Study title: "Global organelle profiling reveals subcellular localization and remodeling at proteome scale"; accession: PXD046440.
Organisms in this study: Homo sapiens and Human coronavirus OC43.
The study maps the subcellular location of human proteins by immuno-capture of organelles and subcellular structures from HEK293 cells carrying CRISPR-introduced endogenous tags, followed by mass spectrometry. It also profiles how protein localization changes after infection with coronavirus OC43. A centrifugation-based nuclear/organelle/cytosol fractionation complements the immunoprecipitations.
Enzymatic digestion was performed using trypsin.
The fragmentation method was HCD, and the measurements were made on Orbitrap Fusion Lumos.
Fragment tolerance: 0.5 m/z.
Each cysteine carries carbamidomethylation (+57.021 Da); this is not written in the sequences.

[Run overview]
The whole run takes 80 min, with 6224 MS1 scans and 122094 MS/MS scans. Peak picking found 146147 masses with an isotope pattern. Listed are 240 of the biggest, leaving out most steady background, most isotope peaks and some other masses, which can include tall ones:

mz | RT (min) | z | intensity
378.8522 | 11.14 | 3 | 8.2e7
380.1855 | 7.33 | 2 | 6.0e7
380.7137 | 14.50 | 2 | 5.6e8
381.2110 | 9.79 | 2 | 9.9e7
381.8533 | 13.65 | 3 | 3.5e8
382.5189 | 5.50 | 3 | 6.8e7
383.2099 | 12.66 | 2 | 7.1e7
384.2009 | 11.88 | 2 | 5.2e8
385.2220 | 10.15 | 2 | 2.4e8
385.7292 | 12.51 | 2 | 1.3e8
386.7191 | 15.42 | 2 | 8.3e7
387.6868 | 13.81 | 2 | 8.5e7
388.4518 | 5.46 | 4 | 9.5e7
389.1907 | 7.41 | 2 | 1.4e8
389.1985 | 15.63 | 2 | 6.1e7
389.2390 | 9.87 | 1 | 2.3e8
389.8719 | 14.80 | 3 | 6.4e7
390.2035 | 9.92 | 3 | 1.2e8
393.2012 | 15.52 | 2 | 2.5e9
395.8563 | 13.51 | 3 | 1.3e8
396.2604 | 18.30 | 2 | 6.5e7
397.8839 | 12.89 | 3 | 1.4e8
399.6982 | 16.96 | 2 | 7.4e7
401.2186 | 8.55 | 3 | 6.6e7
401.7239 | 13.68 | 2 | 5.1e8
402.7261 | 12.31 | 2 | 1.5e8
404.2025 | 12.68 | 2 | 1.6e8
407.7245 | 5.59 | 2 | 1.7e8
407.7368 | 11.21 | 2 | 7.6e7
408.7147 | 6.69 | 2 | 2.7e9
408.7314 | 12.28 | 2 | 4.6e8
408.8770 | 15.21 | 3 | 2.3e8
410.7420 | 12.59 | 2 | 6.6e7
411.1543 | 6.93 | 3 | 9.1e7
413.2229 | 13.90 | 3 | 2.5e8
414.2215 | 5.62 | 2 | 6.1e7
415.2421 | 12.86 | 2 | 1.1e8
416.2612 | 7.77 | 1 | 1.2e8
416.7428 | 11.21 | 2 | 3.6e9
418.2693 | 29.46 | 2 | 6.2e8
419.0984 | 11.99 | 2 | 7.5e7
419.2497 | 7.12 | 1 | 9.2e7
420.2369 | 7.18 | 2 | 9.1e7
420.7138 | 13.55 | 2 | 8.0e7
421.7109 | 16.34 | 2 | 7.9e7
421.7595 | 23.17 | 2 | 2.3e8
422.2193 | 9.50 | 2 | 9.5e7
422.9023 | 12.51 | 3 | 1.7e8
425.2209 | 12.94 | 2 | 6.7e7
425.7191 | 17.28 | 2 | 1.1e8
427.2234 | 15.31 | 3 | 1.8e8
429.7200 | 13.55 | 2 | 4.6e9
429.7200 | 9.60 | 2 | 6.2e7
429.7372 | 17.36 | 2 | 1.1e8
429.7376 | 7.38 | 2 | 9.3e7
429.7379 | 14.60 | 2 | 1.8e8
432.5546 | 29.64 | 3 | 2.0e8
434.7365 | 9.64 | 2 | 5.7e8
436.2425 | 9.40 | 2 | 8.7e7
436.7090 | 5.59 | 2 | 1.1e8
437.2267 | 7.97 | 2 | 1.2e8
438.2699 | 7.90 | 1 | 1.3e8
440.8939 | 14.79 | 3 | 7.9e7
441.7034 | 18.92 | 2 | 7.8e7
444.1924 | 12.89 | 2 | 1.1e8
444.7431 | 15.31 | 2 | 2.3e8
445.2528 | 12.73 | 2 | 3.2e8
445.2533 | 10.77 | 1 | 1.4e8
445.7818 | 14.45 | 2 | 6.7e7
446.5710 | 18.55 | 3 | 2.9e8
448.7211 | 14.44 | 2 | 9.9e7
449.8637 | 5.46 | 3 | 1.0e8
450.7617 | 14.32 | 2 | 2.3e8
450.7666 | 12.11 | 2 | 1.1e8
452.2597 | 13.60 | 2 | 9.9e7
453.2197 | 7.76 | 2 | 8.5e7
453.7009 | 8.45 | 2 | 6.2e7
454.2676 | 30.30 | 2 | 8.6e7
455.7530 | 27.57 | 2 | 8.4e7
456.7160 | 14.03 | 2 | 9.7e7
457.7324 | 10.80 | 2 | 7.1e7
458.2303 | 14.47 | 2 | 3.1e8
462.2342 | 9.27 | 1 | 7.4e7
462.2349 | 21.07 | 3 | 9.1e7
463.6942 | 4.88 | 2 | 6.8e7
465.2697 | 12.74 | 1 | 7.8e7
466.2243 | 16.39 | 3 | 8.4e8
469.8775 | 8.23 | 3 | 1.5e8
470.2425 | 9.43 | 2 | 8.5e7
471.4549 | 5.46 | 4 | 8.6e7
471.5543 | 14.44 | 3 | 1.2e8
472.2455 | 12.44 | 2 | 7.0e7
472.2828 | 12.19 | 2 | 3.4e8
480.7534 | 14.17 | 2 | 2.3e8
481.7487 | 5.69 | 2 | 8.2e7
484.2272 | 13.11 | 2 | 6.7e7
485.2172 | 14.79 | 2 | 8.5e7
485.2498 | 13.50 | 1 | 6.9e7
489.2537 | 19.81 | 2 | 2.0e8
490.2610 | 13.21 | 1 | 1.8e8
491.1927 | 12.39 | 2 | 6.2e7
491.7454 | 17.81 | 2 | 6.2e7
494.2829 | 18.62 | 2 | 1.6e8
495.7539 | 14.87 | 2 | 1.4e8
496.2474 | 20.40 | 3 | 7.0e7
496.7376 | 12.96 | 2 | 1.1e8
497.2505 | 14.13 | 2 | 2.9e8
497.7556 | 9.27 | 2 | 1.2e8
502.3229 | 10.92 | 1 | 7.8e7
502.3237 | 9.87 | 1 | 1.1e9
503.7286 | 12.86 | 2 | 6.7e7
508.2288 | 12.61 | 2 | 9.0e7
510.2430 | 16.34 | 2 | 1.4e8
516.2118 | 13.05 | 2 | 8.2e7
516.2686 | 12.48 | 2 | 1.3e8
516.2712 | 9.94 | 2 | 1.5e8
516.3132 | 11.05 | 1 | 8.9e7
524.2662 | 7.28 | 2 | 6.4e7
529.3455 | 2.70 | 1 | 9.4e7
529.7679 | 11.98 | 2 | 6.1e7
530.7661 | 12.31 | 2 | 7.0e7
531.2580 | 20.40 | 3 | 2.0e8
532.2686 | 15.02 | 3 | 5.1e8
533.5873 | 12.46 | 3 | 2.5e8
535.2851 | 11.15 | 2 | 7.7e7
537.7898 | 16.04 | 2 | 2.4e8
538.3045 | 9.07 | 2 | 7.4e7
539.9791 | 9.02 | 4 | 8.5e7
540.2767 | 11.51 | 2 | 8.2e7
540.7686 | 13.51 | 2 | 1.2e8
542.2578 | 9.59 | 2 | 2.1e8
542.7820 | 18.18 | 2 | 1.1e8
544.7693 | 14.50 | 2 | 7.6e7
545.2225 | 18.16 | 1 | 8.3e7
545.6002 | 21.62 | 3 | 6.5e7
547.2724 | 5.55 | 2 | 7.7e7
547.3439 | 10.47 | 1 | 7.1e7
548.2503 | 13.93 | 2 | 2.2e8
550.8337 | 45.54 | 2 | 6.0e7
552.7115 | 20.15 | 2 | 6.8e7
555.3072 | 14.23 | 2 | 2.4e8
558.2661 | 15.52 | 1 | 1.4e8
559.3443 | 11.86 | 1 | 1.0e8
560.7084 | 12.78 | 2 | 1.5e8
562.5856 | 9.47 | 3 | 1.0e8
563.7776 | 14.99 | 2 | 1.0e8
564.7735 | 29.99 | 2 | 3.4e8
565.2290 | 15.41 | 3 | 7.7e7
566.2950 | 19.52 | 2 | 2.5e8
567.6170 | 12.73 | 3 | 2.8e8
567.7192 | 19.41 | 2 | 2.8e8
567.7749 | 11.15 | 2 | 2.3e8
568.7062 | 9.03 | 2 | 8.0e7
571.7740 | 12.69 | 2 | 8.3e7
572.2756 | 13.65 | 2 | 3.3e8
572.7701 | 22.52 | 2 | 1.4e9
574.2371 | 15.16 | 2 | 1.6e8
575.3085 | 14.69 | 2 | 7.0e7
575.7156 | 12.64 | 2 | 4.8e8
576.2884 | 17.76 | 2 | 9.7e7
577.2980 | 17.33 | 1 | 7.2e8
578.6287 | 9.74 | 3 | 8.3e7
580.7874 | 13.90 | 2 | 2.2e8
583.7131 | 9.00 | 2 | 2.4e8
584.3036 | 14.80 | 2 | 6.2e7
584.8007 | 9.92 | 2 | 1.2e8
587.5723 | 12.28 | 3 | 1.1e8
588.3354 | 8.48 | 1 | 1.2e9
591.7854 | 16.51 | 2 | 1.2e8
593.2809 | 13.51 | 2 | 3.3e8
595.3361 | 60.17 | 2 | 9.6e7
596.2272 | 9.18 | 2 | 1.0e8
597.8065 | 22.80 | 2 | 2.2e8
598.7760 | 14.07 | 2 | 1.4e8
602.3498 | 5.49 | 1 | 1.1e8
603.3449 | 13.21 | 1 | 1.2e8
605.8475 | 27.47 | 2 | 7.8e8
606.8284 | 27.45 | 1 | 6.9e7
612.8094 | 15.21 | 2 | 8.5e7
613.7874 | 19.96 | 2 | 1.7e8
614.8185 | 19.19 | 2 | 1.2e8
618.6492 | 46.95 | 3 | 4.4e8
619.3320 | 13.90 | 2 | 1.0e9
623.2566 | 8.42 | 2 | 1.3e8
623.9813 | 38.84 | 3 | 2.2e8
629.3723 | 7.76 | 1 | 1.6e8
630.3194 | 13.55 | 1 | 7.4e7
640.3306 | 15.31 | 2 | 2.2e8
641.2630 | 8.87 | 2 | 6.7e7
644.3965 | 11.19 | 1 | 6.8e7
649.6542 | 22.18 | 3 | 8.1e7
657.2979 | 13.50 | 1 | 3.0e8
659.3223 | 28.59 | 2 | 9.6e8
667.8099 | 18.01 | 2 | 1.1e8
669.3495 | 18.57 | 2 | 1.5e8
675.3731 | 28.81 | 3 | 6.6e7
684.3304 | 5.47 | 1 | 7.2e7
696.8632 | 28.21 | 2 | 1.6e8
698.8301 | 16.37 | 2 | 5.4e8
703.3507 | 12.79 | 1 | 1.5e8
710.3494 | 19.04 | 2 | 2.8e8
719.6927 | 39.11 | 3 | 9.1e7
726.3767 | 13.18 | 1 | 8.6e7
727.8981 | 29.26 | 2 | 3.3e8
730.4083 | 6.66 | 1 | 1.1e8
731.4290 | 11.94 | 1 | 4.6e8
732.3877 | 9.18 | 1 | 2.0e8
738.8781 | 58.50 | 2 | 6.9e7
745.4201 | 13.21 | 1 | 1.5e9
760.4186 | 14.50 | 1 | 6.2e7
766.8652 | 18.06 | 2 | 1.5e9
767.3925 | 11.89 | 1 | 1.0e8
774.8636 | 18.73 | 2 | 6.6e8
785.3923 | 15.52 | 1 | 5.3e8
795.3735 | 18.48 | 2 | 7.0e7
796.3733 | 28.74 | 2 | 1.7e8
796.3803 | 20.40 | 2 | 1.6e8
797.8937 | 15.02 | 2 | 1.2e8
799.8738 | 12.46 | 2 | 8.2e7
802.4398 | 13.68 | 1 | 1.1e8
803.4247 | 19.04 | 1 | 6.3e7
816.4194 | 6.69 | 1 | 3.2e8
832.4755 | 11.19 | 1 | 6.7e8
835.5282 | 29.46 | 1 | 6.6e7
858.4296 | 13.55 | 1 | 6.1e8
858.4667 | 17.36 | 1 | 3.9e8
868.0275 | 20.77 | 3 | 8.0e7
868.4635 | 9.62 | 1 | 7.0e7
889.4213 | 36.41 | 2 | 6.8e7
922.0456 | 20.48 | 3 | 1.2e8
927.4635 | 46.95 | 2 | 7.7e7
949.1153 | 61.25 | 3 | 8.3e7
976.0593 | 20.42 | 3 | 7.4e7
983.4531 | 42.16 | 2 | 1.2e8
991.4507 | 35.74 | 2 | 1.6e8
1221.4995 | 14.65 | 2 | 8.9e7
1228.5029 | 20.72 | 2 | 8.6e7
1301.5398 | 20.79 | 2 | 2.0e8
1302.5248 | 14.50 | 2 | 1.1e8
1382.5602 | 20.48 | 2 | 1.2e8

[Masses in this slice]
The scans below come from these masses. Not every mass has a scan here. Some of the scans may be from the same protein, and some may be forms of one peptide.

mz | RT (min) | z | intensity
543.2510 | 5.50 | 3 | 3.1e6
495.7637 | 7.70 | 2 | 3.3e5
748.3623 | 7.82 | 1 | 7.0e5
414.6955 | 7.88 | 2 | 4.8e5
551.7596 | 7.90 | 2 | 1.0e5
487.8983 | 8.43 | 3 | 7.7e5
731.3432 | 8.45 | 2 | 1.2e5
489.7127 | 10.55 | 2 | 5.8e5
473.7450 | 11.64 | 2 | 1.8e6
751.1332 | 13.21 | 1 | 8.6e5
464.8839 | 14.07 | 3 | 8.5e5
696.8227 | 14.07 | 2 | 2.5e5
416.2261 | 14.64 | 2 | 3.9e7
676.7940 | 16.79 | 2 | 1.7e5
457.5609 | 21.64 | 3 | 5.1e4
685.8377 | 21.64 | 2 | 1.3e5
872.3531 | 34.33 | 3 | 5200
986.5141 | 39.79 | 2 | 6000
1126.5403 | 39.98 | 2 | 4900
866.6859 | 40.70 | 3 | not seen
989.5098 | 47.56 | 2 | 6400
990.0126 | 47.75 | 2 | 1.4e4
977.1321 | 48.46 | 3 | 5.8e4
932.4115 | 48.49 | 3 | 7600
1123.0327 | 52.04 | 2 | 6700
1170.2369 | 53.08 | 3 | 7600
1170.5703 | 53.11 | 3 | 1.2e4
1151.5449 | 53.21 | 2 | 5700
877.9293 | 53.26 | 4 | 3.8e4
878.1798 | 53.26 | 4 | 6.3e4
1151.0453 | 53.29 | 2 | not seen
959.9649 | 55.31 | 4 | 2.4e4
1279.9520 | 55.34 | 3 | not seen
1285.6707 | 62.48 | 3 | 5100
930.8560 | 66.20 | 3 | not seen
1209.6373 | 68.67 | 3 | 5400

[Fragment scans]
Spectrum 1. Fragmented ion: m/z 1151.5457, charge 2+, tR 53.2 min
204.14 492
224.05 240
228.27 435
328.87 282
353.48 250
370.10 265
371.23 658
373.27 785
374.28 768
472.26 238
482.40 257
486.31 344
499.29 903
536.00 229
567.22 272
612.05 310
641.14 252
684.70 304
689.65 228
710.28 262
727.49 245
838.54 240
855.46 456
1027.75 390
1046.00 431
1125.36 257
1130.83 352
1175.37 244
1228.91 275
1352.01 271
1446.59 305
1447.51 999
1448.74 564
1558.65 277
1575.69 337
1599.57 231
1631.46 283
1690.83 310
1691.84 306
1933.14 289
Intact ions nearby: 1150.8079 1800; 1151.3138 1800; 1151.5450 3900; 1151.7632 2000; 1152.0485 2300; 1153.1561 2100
Proposed sequence: CPLQIDQPSTSIWECLPEK isolated at M+1
Confidence: 0.60
Protein: Protein FAM53B (FAM53B, Q14153), if the peptide is right
What each peak is: 373.27 y3; 486.31 y4; 1446.59 y12; 371.23 b3; 499.29 b4; 727.49 b6; 855.46 b7; 482.40 b4-NH3; 710.28 b6-NH3; 838.54 b7-NH3

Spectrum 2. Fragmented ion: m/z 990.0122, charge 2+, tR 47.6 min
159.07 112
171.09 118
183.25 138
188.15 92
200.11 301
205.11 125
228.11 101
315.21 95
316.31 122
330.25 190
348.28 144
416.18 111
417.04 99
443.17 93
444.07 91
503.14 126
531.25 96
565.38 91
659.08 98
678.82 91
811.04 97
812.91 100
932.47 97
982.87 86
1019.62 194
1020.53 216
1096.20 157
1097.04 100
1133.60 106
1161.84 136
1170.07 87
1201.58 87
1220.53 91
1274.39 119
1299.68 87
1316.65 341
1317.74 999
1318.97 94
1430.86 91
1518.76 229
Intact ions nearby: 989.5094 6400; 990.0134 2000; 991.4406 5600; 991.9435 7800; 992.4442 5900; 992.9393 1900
Proposed sequence: LFSLSNPSLSTTNLSGPSR isolated at M+1
Confidence: 0.30
Not ruled out: LFSLSNPSLSTTN(+0.98)LSGPSR - 0.25; LFSLSN(+0.98)PSLSTTNLSGPSR - 0.10
Protein: CREB-regulated transcription coactivator 3 (CRTC3, Q6UUV7), if the peptide is right
What each peak is (best match): 416.18 y4; 503.14 y5; 932.47 y9; 1019.62 y10; 1316.65 y13; 659.08 y13++; 1430.86 y14; 348.28 b3; 1201.58 y12-H2O; 1299.68 y13-NH3; 330.25 b3-H2O; 443.17 b4-H2O

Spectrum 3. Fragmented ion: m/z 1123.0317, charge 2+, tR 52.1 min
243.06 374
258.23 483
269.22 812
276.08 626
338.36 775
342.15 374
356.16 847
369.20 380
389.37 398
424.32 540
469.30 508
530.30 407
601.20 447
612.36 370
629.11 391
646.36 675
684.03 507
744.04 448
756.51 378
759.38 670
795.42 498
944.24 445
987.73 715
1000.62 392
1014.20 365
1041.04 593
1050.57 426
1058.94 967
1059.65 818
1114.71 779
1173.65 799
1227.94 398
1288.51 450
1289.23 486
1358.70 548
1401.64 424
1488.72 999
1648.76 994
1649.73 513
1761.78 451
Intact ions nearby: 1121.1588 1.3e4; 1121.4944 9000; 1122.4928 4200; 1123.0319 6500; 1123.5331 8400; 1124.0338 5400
Proposed sequence: GAPGNSLCSLDGELDIEQIEK
Confidence: 0.99
Protein: Protein FAM53B (FAM53B, Q14153)
What each peak is: 276.08 y2; 389.37 y3; 646.36 y5; 759.38 y6; 987.73 y8; 1173.65 y10; 1288.51 y11; 1401.64 y12; 1488.72 y13; 1648.76 y14; 1761.78 y15; 1058.94 y19++; 1649.73 y14 isotope

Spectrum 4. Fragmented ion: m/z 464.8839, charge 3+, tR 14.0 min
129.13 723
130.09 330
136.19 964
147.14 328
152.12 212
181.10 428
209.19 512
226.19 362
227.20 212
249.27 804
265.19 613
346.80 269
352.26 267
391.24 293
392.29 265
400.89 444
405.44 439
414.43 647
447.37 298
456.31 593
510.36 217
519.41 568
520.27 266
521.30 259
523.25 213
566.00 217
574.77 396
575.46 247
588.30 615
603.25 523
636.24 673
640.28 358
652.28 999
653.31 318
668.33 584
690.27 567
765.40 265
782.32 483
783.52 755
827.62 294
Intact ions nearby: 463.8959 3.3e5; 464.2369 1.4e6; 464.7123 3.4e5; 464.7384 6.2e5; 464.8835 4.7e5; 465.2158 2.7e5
Proposed sequence: EPEPLHSPDSER
Confidence: 0.99
Protein: Ral GTPase-activating protein subunit alpha-1 (RALGAPA1, Q6GYQ0)
What each peak is: 391.24 y3; 603.25 y5; 690.27 y6; 414.43 y7++; 519.41 y9++; 346.80 y9+++; 352.26 b6++; 510.36 y9-H2O++

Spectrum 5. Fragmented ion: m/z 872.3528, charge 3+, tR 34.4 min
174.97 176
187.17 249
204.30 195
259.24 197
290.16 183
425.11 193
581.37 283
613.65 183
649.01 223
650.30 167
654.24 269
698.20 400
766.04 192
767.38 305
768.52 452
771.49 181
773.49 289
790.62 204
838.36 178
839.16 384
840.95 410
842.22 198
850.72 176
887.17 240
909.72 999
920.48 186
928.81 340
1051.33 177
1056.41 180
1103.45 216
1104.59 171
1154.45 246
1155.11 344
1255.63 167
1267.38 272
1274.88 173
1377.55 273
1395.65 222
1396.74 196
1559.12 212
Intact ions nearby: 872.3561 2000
Proposed sequence: ELDDYREESEEYM(+15.99)AAADEYNR isolated at M+1
Confidence: 0.40
Protein: Occludin (OCLN, Q16625), if the peptide is right
What each peak is: 174.97 y1; 581.37 y4; 767.38 y6; 838.36 y7; 909.72 y8; 1056.41 y9; 1395.65 b11; 698.20 b11++; 1377.55 b11-H2O; 1154.45 b19-H2O++; 1396.74 b11 isotope

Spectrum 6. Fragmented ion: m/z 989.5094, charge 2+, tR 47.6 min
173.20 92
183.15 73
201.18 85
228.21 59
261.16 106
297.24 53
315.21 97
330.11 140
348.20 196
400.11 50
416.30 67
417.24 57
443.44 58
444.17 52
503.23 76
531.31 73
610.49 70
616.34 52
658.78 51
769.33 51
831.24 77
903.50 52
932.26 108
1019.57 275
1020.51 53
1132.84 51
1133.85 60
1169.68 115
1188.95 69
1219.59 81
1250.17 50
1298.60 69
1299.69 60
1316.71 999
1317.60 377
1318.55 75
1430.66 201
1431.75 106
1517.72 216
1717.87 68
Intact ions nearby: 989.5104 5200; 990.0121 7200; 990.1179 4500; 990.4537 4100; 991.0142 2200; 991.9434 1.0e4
Proposed sequence: LFSLSNPSLSTTNLSGPSR
Confidence: 0.99
Protein: CREB-regulated transcription coactivator 3 (CRTC3, Q6UUV7)
What each peak is: 416.30 y4; 503.23 y5; 616.34 y6; 1019.57 y10; 1219.59 y12; 610.49 y12++; 1316.71 y13; 658.78 y13++; 1430.66 y14; 1517.72 y15; 1717.87 y17; 261.16 b2; 348.20 b3; 1298.60 y13-H2O; 330.11 b3-H2O; 443.44 b4-H2O; 444.17 b4-NH3; 531.31 b5-NH3; 1020.51 y10 isotope; 1317.60 y13 isotope; 1431.75 y14 isotope

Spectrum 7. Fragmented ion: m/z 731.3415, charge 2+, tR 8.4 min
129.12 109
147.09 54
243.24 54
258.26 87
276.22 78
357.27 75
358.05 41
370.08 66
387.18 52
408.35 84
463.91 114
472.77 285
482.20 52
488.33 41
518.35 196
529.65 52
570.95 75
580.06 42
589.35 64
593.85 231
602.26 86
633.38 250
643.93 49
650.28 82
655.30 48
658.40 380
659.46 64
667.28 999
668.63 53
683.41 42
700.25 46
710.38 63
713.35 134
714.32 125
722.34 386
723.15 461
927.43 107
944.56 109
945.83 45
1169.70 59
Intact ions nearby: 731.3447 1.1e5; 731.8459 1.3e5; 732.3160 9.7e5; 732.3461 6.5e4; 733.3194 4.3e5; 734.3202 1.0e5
Proposed sequence: ERREEEDIEEK
Confidence: 0.99
Protein: Protein diaphanous homolog 3 (DIAPH3, Q9NSV4)
What each peak is: 147.09 y1; 276.22 y2; 518.35 y4; 633.38 y5; 667.28 y10++; 700.25 b5; 944.56 b7; 472.77 b7++; 593.85 b9++; 658.40 b10++; 129.12 y1-H2O; 387.18 y3-H2O; 683.41 b5-NH3; 927.43 b7-NH3; 463.91 b7-H2O++; 1169.70 b9-NH3; 258.26 a2; 722.34 prec-H2O++

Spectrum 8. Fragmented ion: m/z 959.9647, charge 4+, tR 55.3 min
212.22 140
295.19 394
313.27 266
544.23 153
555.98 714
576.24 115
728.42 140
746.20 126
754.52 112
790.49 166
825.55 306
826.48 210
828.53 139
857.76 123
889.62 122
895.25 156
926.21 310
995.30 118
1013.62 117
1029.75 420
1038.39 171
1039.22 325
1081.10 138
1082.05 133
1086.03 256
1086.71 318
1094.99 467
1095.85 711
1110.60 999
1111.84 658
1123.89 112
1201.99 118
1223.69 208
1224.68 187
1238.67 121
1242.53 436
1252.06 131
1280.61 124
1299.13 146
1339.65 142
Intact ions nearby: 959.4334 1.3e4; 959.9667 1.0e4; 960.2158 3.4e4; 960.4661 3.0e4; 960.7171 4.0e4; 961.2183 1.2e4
Proposed sequence: ELQDSFHLRPSPYSNCGSLPNTILPEDSSTSLFK
Confidence: 0.60
Protein: CREB-regulated transcription coactivator 3 (CRTC3, Q6UUV7), if the peptide is right
What each peak is: 1013.62 y9; 1110.60 y10; 555.98 y10++; 995.30 b17++; 1038.39 b18++; 1094.99 b19++; 1029.75 b18-H2O++; 1086.03 b19-H2O++; 1223.69 y11 or b10

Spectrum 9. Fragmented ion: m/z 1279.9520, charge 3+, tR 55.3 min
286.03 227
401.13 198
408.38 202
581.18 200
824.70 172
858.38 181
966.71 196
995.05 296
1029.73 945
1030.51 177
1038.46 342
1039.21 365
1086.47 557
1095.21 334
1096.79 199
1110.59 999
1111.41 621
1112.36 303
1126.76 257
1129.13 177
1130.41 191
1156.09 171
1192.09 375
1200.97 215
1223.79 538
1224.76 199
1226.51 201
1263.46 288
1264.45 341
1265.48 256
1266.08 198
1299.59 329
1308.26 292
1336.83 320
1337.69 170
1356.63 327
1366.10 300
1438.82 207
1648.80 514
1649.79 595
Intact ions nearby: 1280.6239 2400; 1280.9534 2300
Proposed sequence: ELQDSFHLRPSPYSNCGSLPNTILPEDSSTSLFK isolated at M+1
Confidence: 0.60
Not ruled out: ELQDSFHLRPSPYSNCGSLPN(+0.98)TILPEDSSTSLFK - 0.10; ELQ(+0.98)DSFHLRPSPYSNCGSLPNTILPEDSSTSLFK - 0.10; ELQDSFHLRPSPYSN(+0.98)CGSLPNTILPEDSSTSLFK - 0.05
Protein: CREB-regulated transcription coactivator 3 (CRTC3, Q6UUV7)
What each peak is (best match): 1110.59 y10; 1336.83 y12; 1648.80 y15; 1264.45 y23++; 1356.63 y25++; 1126.76 b9; 966.71 b16++; 995.05 b17++; 1038.46 b18++; 1095.21 b19++; 1200.97 b21++; 1029.73 b18-H2O++; 1223.79 y11 or b10; 1111.41 y10 isotope; 1337.69 y12 isotope; 1649.79 y15 isotope

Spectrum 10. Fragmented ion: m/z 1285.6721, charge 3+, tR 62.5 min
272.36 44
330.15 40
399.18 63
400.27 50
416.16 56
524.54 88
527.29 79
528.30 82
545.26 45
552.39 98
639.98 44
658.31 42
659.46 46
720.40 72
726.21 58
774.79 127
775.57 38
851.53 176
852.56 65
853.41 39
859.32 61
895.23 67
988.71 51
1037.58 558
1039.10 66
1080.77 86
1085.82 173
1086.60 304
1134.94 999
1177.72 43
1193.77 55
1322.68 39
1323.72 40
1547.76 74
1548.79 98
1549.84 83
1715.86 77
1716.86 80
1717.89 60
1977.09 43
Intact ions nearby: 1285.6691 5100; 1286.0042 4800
Proposed sequence: SQLSFLPTEAQAQVSPPPPYPAPQ(+0.98)ELTQPLLQQPR
Confidence: 0.80
Protein: CREB-regulated transcription coactivator 3 (CRTC3, Q6UUV7), if the peptide is right
What each peak is: 528.30 y4; 851.53 y7; 1080.77 y9; 1322.68 y11; 1548.79 y13; 774.79 y13++; 1716.86 y15; 1977.09 y17; 1037.58 y18++; 1085.82 y19++; 1134.94 y20++; 416.16 b4; 988.71 b19++; 399.18 b4-NH3; 545.26 b5-H2O; 658.31 b6-H2O; 659.46 b6-NH3; 852.56 y7 isotope; 1549.84 y13 isotope; 1717.89 y15 isotope

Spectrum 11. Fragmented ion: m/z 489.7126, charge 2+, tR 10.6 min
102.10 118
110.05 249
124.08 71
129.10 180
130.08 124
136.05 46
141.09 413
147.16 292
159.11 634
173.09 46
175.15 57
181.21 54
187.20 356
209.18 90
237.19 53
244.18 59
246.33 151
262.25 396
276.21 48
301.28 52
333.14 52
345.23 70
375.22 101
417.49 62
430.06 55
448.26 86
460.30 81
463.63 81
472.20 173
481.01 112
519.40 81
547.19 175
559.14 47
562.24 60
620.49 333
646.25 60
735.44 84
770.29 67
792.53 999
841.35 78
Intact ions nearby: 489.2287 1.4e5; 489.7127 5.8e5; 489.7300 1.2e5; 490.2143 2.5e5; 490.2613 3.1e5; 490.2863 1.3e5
Proposed sequence: GEGDCDVVK
Confidence: 0.99
Protein: S-adenosyl-L-methionine-dependent tRNA 4-demethylwyosine synthase TYW1 (TYW1, Q9NV66) (or a close relative)
What each peak is: 147.16 y1; 246.33 y2; 345.23 y3; 460.30 y4; 620.49 y5; 735.44 y6; 792.53 y7; 187.20 b2; 244.18 b3; 519.40 b5; 129.10 y1-H2O; 159.11 a2; 481.01 prec-H2O++

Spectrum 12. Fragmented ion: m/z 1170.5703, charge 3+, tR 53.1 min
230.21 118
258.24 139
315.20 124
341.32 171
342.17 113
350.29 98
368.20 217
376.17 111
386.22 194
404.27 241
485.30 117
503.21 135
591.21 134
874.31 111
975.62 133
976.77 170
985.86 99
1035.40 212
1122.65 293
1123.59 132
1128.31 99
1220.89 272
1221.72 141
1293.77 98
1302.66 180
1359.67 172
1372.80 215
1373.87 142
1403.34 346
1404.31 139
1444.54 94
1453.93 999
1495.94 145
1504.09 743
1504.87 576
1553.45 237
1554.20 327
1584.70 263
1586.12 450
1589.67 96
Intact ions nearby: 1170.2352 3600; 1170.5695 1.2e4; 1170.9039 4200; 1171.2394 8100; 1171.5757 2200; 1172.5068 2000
Proposed sequence: SSTGAVTTSNYANWVQ(+0.98)EKPDHLFTGLIGGTSNR
Confidence: 0.60
Not ruled out: SSTGAVTTSNYAN(+0.98)WVQEKPDHLFTGLIGGTSNR - 0.20
What each peak is (best match): 376.17 y3; 591.21 y6; 975.62 y10; 1122.65 y11; 1372.80 y13; 985.86 y18++; 1035.40 y19++; 1302.66 y23++; 1359.67 y24++; 1403.34 y25++; 1453.93 y26++; 1504.09 y27++; 1554.20 y28++; 1589.67 y29++; 404.27 b5; 503.21 b6; 1293.77 y23-H2O++; 258.24 b3-H2O; 315.20 b4-H2O; 386.22 b5-H2O; 485.30 b6-H2O; 1123.59 y11 isotope; 1373.87 y13 isotope

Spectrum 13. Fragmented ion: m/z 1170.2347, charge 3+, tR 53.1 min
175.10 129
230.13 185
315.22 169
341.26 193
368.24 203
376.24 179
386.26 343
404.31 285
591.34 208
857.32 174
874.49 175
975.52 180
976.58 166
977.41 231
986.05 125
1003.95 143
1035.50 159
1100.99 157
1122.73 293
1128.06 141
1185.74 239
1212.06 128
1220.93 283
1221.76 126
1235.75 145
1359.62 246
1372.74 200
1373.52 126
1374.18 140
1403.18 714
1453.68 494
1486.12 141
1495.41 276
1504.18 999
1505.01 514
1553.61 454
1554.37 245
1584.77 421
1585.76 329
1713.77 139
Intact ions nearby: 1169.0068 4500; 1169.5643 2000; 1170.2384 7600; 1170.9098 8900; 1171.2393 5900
Proposed sequence: SSTGAVTTSNYANWVQEKPDHLFTGLIGGTSNR
Confidence: 0.99
What each peak is: 376.24 y3; 591.34 y6; 874.49 y9; 975.52 y10; 1122.73 y11; 1235.75 y12; 1372.74 y13; 1584.77 y15; 857.32 y16++; 1035.50 y19++; 1128.06 y20++; 1220.93 y22++; 1359.62 y24++; 1453.68 y26++; 1504.18 y27++; 1553.61 y28++; 404.31 b5; 315.22 b4-H2O; 386.26 b5-H2O; 175.10 b2 or y1; 1403.18 b26++ or y25++; 1585.76 y15 isotope

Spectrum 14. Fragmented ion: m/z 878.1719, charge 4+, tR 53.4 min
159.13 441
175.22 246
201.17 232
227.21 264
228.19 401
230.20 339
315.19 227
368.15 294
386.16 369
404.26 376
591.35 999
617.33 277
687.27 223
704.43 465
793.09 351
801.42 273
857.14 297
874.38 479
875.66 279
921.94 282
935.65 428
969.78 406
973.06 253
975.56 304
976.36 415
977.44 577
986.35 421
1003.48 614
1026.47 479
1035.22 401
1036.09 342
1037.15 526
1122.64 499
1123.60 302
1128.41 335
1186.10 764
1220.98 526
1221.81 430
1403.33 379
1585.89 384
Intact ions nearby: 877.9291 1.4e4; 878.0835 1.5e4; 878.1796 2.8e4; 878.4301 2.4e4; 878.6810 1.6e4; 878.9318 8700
Proposed sequence: SSTGAVTTSNYANWVQ(+0.98)EKPDHLFTGLIGGTSNR
Confidence: 0.35
Not ruled out: SSTGAVTTSNYAN(+0.98)WVQEKPDHLFTGLIGGTSNR - 0.05
What each peak is (best match): 175.22 y1; 591.35 y6; 704.43 y7; 975.56 y10; 1122.64 y11; 793.09 y15++; 857.14 y16++; 921.94 y17++; 986.35 y18++; 1128.41 y20++; 1220.98 y22++; 1403.33 y25++; 969.78 y26+++; 404.26 b5; 315.19 b4-H2O; 159.13 imm. W; 1123.60 y11 isotope

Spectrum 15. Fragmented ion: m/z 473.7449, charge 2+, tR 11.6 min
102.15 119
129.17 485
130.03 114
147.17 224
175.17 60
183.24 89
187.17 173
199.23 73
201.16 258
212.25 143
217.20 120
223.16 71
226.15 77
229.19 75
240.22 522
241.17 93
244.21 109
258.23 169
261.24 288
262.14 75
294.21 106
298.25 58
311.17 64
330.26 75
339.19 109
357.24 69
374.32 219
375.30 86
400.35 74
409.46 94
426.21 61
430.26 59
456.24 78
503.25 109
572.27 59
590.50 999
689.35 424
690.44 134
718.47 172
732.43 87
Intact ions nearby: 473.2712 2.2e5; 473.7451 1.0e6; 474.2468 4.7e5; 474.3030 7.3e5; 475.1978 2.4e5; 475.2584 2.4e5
Proposed sequence: EQVSELNK
Confidence: 0.95
Protein: Melanoma inhibitory activity protein 2 (MIA2, Q96PC5) (or a close relative)
What each peak is: 147.17 y1; 261.24 y2; 374.32 y3; 503.25 y4; 590.50 y5; 689.35 y6; 409.46 y7++; 258.23 b2; 357.24 b3; 129.17 y1-H2O; 244.21 y2-NH3; 400.35 y7-H2O++; 240.22 b2-H2O; 339.19 b3-H2O; 426.21 b4-H2O; 102.15 a1; 690.44 y6 isotope

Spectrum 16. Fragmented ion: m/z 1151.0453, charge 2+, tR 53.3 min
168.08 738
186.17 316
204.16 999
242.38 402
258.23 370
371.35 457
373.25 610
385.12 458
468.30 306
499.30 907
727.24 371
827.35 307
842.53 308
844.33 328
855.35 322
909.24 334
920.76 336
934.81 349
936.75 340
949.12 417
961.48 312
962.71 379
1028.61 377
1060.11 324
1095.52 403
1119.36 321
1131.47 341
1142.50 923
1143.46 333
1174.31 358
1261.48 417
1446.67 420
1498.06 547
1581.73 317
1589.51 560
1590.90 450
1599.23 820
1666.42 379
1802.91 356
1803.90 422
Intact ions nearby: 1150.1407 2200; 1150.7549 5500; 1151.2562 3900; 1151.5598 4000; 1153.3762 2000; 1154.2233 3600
Proposed sequence: CPLQIDQPSTSIWECLPEK
Confidence: 0.90
Protein: Protein FAM53B (FAM53B, Q14153)
What each peak is: 373.25 y3; 961.48 y7; 1446.67 y12; 1802.91 y15; 258.23 b2; 371.35 b3; 499.30 b4; 727.24 b6; 855.35 b7; 1142.50 prec-H2O++; 1803.90 y15 isotope

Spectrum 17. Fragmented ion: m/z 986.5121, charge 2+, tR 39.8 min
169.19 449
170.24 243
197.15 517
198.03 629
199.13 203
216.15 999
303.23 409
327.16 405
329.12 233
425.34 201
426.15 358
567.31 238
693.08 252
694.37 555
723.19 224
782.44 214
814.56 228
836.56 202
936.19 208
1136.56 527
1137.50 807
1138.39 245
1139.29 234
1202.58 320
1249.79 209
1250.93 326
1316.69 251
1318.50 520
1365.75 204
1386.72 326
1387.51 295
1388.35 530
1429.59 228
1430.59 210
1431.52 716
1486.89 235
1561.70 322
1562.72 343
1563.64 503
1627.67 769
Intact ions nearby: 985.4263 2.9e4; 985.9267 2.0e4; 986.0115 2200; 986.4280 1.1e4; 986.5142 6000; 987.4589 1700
Proposed sequence: unidentified

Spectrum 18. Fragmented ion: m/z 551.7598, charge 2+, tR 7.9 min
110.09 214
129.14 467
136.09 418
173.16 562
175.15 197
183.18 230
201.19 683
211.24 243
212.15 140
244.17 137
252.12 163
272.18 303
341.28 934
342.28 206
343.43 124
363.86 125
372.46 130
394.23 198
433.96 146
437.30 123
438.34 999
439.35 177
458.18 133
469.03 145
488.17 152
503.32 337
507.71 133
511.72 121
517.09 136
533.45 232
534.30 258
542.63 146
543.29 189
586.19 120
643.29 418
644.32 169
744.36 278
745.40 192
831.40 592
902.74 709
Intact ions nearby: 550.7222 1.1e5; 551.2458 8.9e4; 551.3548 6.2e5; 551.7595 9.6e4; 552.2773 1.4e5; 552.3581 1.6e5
Proposed sequence: AEASTGQDAPR
Confidence: 0.99
Protein: Uncharacterized protein C19orf44 (C19orf44, Q9H6X5)
What each peak is: 175.15 y1; 458.18 y4; 586.19 y5; 643.29 y6; 744.36 y7; 831.40 y8; 201.19 b2; 363.86 y7-H2O++; 183.18 b2-H2O; 173.16 a2; 244.17 a3; 272.18 y2 or b3; 542.63 prec-H2O++; 644.32 y6 isotope

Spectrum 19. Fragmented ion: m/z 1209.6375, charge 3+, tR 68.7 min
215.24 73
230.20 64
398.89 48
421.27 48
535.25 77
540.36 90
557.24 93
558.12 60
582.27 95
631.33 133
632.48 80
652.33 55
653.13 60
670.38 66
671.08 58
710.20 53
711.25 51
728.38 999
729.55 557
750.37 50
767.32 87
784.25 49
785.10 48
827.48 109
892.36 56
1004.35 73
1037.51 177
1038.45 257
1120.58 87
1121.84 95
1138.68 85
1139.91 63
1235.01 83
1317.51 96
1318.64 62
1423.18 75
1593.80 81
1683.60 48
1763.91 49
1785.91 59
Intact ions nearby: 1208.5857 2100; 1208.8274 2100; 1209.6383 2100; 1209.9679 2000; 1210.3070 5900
Proposed sequence: TLDNLINPPLNLQETQVTIEEITPLVPPQSGDK
Confidence: 0.90
Protein: Ral GTPase-activating protein subunit alpha-1 (RALGAPA1, Q6GYQ0)
What each peak is: 631.33 y6; 728.38 y7; 827.48 y8; 1037.51 y10; 1138.68 y11; 1763.91 y32++; 215.24 b2; 557.24 b5; 670.38 b6; 1683.60 b31++; 1120.58 y11-H2O; 540.36 b5-NH3; 652.33 b6-H2O; 767.32 b7-NH3; 729.55 y7 isotope

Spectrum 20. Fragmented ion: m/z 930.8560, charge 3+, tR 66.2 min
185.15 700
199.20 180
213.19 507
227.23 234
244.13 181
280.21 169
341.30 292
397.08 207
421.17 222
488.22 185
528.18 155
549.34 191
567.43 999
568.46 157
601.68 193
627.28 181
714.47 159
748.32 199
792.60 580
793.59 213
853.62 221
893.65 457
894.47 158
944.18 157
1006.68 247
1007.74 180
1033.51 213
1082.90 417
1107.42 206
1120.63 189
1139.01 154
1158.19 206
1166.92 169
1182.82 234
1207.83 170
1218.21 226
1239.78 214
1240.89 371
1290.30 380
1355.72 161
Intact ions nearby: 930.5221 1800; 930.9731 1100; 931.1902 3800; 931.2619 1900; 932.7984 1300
Proposed sequence: VLVDSLVEDDRTLQSLLTPQ(+0.98)PPLLK
Confidence: 0.35
Protein: Nuclear pore complex protein Nup205 (NUP205, Q92621), if the peptide is right
What each peak is: 567.43 y5; 1120.63 y10; 1207.83 y11; 853.62 y15++; 1033.51 y18++; 1082.90 y19++; 1139.01 y20++; 1182.82 y21++; 213.19 b2; 627.28 b6; 792.60 b14++; 549.34 y5-H2O; 185.15 a2; 568.46 y5 isotope

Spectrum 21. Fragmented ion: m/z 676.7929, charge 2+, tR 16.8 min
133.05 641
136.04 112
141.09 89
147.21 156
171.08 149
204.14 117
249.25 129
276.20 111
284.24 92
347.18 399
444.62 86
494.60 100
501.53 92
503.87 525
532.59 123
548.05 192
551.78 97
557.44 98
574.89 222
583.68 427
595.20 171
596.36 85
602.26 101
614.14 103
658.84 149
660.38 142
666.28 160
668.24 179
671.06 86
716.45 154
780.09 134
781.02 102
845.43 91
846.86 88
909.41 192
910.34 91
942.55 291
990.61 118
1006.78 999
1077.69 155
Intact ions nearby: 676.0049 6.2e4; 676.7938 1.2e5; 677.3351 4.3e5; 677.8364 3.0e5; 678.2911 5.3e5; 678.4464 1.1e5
Proposed sequence: ADCPENATM(+15.99)SLK
Confidence: 0.99
Protein: Interferon-stimulated 20 kDa exonuclease-like 2 (ISG20L2, Q9H9L3)
What each peak is: 147.21 y1; 595.20 y5; 666.28 y6; 909.41 y8; 1006.78 y9; 503.87 y9++; 583.68 y10++; 347.18 y3 or b3; 596.36 y5 isotope; 910.34 y8 isotope

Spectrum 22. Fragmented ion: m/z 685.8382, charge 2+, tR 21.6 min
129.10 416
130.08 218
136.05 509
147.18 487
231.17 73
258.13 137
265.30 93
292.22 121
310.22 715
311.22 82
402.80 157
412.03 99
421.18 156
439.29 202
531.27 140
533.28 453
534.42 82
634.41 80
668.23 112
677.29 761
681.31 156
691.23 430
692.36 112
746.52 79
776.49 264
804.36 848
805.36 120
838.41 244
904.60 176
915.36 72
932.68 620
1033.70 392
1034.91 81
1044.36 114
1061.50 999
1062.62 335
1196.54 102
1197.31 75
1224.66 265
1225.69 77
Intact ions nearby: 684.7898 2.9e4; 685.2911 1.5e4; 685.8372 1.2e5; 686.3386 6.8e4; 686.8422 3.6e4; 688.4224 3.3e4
Proposed sequence: RNFDTGLQEYK
Confidence: 0.99
Protein: Occludin (OCLN, Q16625)
What each peak is: 147.18 y1; 310.22 y2; 439.29 y3; 838.41 y7; 533.28 b4; 634.41 b5; 691.23 b6; 804.36 b7; 402.80 b7++; 932.68 b8; 1061.50 b9; 531.27 b9++; 1224.66 b10; 292.22 y2-H2O; 421.18 y3-H2O; 915.36 b8-NH3; 776.49 a7; 129.10 a1 or y1-H2O; 1196.54 y10-H2O or a10; 677.29 prec-H2O++; 136.05 imm. Y; 534.42 b4 isotope; 692.36 b6 isotope; 805.36 b7 isotope; 1062.62 b9 isotope; 1225.69 b10 isotope

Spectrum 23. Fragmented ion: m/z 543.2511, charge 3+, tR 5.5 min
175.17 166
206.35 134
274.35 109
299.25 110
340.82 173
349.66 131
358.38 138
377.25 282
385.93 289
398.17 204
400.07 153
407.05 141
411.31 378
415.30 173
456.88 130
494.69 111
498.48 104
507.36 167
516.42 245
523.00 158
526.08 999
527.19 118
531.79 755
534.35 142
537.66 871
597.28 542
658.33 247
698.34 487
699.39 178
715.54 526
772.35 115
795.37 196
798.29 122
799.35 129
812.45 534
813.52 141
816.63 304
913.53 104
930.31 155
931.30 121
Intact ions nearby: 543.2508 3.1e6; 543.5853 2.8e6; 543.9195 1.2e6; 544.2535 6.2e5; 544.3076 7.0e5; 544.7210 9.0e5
Proposed sequence: REEENGTNTADHVR
Confidence: 0.99
Protein: Ral GTPase-activating protein subunit alpha-1 (RALGAPA1, Q6GYQ0)
What each peak is: 175.17 y1; 274.35 y2; 411.31 y3; 206.35 y3++; 526.08 y4; 597.28 y5; 698.34 y6; 812.45 y7; 407.05 y7++; 913.53 y8; 415.30 b3; 658.33 b5; 715.54 b6; 358.38 b6++; 816.63 b7; 930.31 b8; 516.42 b9++; 507.36 b9-H2O++; 299.25 y5++ or y8-H2O+++; 537.66 prec-H2O+++; 527.19 y4 isotope; 699.39 y6 isotope; 813.52 y7 isotope

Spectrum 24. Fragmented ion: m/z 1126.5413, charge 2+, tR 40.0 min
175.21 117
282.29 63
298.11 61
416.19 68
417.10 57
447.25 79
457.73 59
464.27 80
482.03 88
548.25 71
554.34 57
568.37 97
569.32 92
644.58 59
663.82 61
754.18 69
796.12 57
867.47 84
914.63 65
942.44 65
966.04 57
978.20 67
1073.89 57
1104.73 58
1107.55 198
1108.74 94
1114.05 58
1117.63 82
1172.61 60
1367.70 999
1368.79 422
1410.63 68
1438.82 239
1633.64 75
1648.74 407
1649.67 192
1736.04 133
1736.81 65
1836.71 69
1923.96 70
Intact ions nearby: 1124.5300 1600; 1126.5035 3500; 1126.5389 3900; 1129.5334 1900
Proposed sequence: QLSSTSPLAPYPTSQMVSSDR
Confidence: 0.90
Protein: CREB-regulated transcription coactivator 3 (CRTC3, Q6UUV7)
What each peak is: 175.21 y1; 464.27 y4; 1107.55 y10; 554.34 y10++; 1367.70 y12; 1438.82 y13; 1648.74 y15; 1736.04 y16; 1836.71 y17; 1923.96 y18; 416.19 b4; 447.25 y4-NH3; 867.47 b9-H2O; 1117.63 prec-H2O++; 1108.74 y10 isotope; 1368.79 y12 isotope; 1649.67 y15 isotope

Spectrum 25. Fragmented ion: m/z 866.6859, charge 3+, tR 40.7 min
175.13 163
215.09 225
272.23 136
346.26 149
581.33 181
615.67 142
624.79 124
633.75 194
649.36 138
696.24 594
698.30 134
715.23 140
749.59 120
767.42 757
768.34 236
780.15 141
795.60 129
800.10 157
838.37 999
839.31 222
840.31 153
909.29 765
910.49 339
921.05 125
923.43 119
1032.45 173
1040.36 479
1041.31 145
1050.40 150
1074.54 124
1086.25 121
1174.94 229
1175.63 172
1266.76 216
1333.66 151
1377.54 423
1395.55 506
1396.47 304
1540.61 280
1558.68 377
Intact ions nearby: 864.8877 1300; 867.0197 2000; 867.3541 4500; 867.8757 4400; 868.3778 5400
Proposed sequence: ELDDYREESEEYMAAADEYNR
Confidence: 0.99
Protein: Occludin (OCLN, Q16625)
What each peak is: 175.13 y1; 581.33 y4; 696.24 y5; 767.42 y6; 838.37 y7; 909.29 y8; 1040.36 y9; 1050.40 b8; 1266.76 b10; 633.75 b10++; 1395.55 b11; 698.30 b11++; 1558.68 b12; 272.23 y2-NH3; 1032.45 b8-H2O; 624.79 b10-H2O++; 1377.54 b11-H2O; 1540.61 b12-H2O; 215.09 a2; 780.15 b12++ or y19-H2O+++; 768.34 y6 isotope; 910.49 y8 isotope; 1041.31 y9 isotope; 1396.47 b11 isotope

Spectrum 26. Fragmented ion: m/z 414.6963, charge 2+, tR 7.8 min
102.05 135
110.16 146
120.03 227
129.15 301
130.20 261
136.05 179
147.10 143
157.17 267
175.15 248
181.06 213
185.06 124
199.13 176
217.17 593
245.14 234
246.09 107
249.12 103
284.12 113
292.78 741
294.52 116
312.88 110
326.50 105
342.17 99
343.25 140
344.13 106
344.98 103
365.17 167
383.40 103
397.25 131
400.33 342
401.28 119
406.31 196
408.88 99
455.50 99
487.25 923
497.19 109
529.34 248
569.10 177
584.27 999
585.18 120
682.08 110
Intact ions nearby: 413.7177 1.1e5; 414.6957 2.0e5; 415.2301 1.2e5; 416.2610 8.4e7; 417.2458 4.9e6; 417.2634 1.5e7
Proposed sequence: DEPSGPAR
Confidence: 0.99
Protein: Ral GTPase-activating protein subunit alpha-1 (RALGAPA1, Q6GYQ0)
What each peak is: 175.15 y1; 343.25 y3; 400.33 y4; 487.25 y5; 584.27 y6; 292.78 y6++; 245.14 b2; 342.17 b3; 157.17 y1-H2O; 217.17 a2; 401.28 y4 isotope; 585.18 y6 isotope

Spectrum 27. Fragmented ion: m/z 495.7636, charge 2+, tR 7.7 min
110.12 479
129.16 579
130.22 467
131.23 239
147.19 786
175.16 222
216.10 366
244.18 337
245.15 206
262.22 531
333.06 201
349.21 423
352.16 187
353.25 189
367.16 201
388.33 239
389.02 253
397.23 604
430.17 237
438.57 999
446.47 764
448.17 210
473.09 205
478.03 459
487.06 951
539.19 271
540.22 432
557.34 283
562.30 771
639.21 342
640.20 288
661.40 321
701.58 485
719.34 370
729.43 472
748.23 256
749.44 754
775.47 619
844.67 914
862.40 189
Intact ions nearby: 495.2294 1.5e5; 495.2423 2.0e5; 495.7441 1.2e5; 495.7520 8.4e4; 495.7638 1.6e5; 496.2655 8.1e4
Proposed sequence: ASGIDLTASR
Confidence: 0.75
Protein: Solute carrier family 22 member 10 (SLC22A10, Q63ZE4), if the peptide is right
What each peak is: 175.16 y1; 262.22 y2; 775.47 y7; 388.33 y7++; 216.10 b3; 557.34 b6; 729.43 b8; 487.06 prec-H2O++

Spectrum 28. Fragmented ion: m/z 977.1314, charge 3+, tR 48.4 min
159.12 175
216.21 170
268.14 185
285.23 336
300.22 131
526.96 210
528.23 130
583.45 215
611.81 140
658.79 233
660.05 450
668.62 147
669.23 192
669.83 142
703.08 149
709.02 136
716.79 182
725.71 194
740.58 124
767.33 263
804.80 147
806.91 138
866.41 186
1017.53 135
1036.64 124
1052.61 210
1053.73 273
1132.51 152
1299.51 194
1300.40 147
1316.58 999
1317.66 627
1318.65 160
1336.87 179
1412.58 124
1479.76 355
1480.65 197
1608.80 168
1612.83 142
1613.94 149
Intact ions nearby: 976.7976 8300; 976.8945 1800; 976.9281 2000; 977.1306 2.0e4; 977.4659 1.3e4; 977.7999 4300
Proposed sequence: AVSRGQCLYKISSYTSYPMHDFYR
Confidence: 0.60
Protein: F-box only protein 11 (FBXO11, Q86XK2), if the peptide is right
What each peak is: 1316.58 y10; 658.79 y10++; 1479.76 y11; 740.58 y11++; 1336.87 y21++; 300.22 b6++; 583.45 y4-NH3; 1299.51 y10-NH3; 1017.53 b9-H2O; 1300.40 y10-NH3 isotope; 1317.66 y10 isotope; 1480.65 y11 isotope

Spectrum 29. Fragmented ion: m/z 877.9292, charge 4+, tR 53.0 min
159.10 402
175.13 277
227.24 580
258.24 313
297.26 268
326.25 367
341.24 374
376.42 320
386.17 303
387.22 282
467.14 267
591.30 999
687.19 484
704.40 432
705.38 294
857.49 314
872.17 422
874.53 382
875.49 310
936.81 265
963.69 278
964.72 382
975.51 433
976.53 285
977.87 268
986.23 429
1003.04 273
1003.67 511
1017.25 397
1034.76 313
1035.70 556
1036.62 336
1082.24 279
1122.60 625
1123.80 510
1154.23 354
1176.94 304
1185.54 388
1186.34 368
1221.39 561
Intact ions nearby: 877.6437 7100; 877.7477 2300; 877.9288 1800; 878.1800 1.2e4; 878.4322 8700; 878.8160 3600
The same neutral mass as scan 13, at another charge and at about the same time. Recurring here: scan 13's y6, y9, y10 and y11.
Proposed sequence: SSTGAVTTSNYANWVQEKPDHLFTGLIGGTSNR
Confidence: 0.90
What each peak is: 591.30 y6; 704.40 y7; 874.53 y9; 975.51 y10; 1122.60 y11; 386.17 b5-H2O; 175.13 y1 or b2; 159.10 imm. W; 976.53 y10 isotope; 1123.80 y11 isotope

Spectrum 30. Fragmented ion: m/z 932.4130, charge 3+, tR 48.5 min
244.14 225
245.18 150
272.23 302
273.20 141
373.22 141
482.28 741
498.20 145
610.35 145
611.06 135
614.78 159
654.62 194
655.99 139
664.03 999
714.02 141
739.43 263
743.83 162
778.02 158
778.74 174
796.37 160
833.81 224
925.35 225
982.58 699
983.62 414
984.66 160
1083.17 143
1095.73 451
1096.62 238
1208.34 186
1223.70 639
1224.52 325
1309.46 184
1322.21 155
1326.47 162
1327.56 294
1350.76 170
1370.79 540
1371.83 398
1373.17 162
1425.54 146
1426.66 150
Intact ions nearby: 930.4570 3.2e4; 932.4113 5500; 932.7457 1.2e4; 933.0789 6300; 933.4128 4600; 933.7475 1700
Proposed sequence: HFS(+79.97)QSEETGNEVFGALNEEQPLPR
Confidence: 0.60
Not ruled out: HFSQS(+79.97)EETGNEVFGALNEEQPLPR - 0.35
Protein: Ral GTPase-activating protein subunit alpha-1 (RALGAPA1, Q6GYQ0)
What each peak is (best match): 272.23 y2; 610.35 y5; 739.43 y6; 982.58 y8; 1095.73 y9; 1223.70 y11; 1370.79 y12; 796.37 b6; 925.35 b7; 1326.47 b11; 664.03 b11++; 1425.54 b12; 1309.46 b11-NH3; 614.78 b11-H3PO4++; 1327.56 b12-H3PO4; 778.02 b13-H2O++; 482.28 y4 or b4-H3PO4; 983.62 y8 isotope; 1096.62 y9 isotope; 1224.52 y11 isotope; 1371.83 y12 isotope; 1426.66 b12 isotope

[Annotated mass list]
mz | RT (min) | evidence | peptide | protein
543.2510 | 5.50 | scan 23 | REEENGTNTADHVR | RALGAPA1
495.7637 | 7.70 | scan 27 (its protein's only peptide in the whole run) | ASGIDLTASR (uncertain) | SLC22A10, if the peptide is right (rests on one peptide)
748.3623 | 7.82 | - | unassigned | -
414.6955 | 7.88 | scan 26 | DEPSGPAR | RALGAPA1
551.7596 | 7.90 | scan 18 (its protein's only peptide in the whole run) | AEASTGQDAPR | C19orf44 (rests on one peptide)
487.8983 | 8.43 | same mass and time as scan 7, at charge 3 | ERREEEDIEEK | DIAPH3
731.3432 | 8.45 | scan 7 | ERREEEDIEEK | DIAPH3
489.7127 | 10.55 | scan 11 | GEGDCDVVK | TYW1 (or a close relative)
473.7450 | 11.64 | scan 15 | EQVSELNK | MIA2 (or a close relative)
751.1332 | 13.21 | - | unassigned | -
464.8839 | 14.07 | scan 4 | EPEPLHSPDSER | RALGAPA1
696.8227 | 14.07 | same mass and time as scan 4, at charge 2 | EPEPLHSPDSER | RALGAPA1
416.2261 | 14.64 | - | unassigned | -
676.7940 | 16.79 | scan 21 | ADCPENATM(+15.99)SLK | ISG20L2
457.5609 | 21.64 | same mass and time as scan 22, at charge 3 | RNFDTGLQEYK | OCLN
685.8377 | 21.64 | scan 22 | RNFDTGLQEYK | OCLN
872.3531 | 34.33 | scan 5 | ELDDYREESEEYM(+15.99)AAADEYNR isolated at M+1 (only a guess) | OCLN, if the peptide is right
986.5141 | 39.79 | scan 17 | unassigned | -
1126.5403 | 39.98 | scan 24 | QLSSTSPLAPYPTSQMVSSDR | CRTC3
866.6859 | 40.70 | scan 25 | ELDDYREESEEYMAAADEYNR | OCLN
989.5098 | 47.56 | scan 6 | LFSLSNPSLSTTNLSGPSR | CRTC3
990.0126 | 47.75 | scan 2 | LFSLSNPSLSTTNLSGPSR isolated at M+1 (only a guess) | CRTC3, if the peptide is right
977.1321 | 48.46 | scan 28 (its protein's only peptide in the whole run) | AVSRGQCLYKISSYTSYPMHDFYR (uncertain) | FBXO11, if the peptide is right (rests on one peptide)
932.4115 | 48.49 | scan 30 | HFS(+79.97)QSEETGNEVFGALNEEQPLPR (site uncertain) | RALGAPA1
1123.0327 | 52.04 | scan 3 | GAPGNSLCSLDGELDIEQIEK | FAM53B
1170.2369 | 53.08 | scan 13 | SSTGAVTTSNYANWVQEKPDHLFTGLIGGTSNR | -
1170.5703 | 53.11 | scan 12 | SSTGAVTTSNYANWVQ(+0.98)EKPDHLFTGLIGGTSNR (site uncertain) | -
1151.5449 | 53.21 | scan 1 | CPLQIDQPSTSIWECLPEK isolated at M+1 (uncertain) | FAM53B, if the peptide is right
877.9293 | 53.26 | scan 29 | SSTGAVTTSNYANWVQEKPDHLFTGLIGGTSNR | -
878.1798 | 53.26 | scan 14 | SSTGAVTTSNYANWVQ(+0.98)EKPDHLFTGLIGGTSNR (only a guess) | -
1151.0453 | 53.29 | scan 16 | CPLQIDQPSTSIWECLPEK | FAM53B
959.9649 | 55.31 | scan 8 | ELQDSFHLRPSPYSNCGSLPNTILPEDSSTSLFK (uncertain) | CRTC3, if the peptide is right
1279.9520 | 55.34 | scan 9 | ELQDSFHLRPSPYSNCGSLPNTILPEDSSTSLFK isolated at M+1 (uncertain) | CRTC3
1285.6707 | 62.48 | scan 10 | SQLSFLPTEAQAQVSPPPPYPAPQ(+0.98)ELTQPLLQQPR (uncertain) | CRTC3, if the peptide is right
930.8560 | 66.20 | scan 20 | VLVDSLVEDDRTLQSLLTPQ(+0.98)PPLLK (only a guess) | NUP205, if the peptide is right
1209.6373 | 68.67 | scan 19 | TLDNLINPPLNLQETQVTIEEITPLVPPQSGDK | RALGAPA1

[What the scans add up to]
- Scans 3 and 16: 2 peptides of Protein FAM53B (FAM53B, Q14153). These scans cover residues 56-74 and 401-421 of its 422 residues. Scan 1 may belong here too.
- Scans 4, 19, 23, 26 and 30: 5 peptides of Ral GTPase-activating protein subunit alpha-1 (RALGAPA1, Q6GYQ0). These scans cover residues 169-201, 481-494, 771-794, 1283-1290 and 1472-1483 of its 2036 residues.
- Scans 6, 9 and 24: 3 peptides of CREB-regulated transcription coactivator 3 (CRTC3, Q6UUV7). These scans cover residues 366-384, 408-428 and 526-559 of its 619 residues. Scans 2, 8 and 10 may belong here too.
- Scans 22 and 25: 2 peptides of Occludin (OCLN, Q16625). These scans cover residues 434-444 and 463-483 of its 522 residues. Scan 5 may belong here too.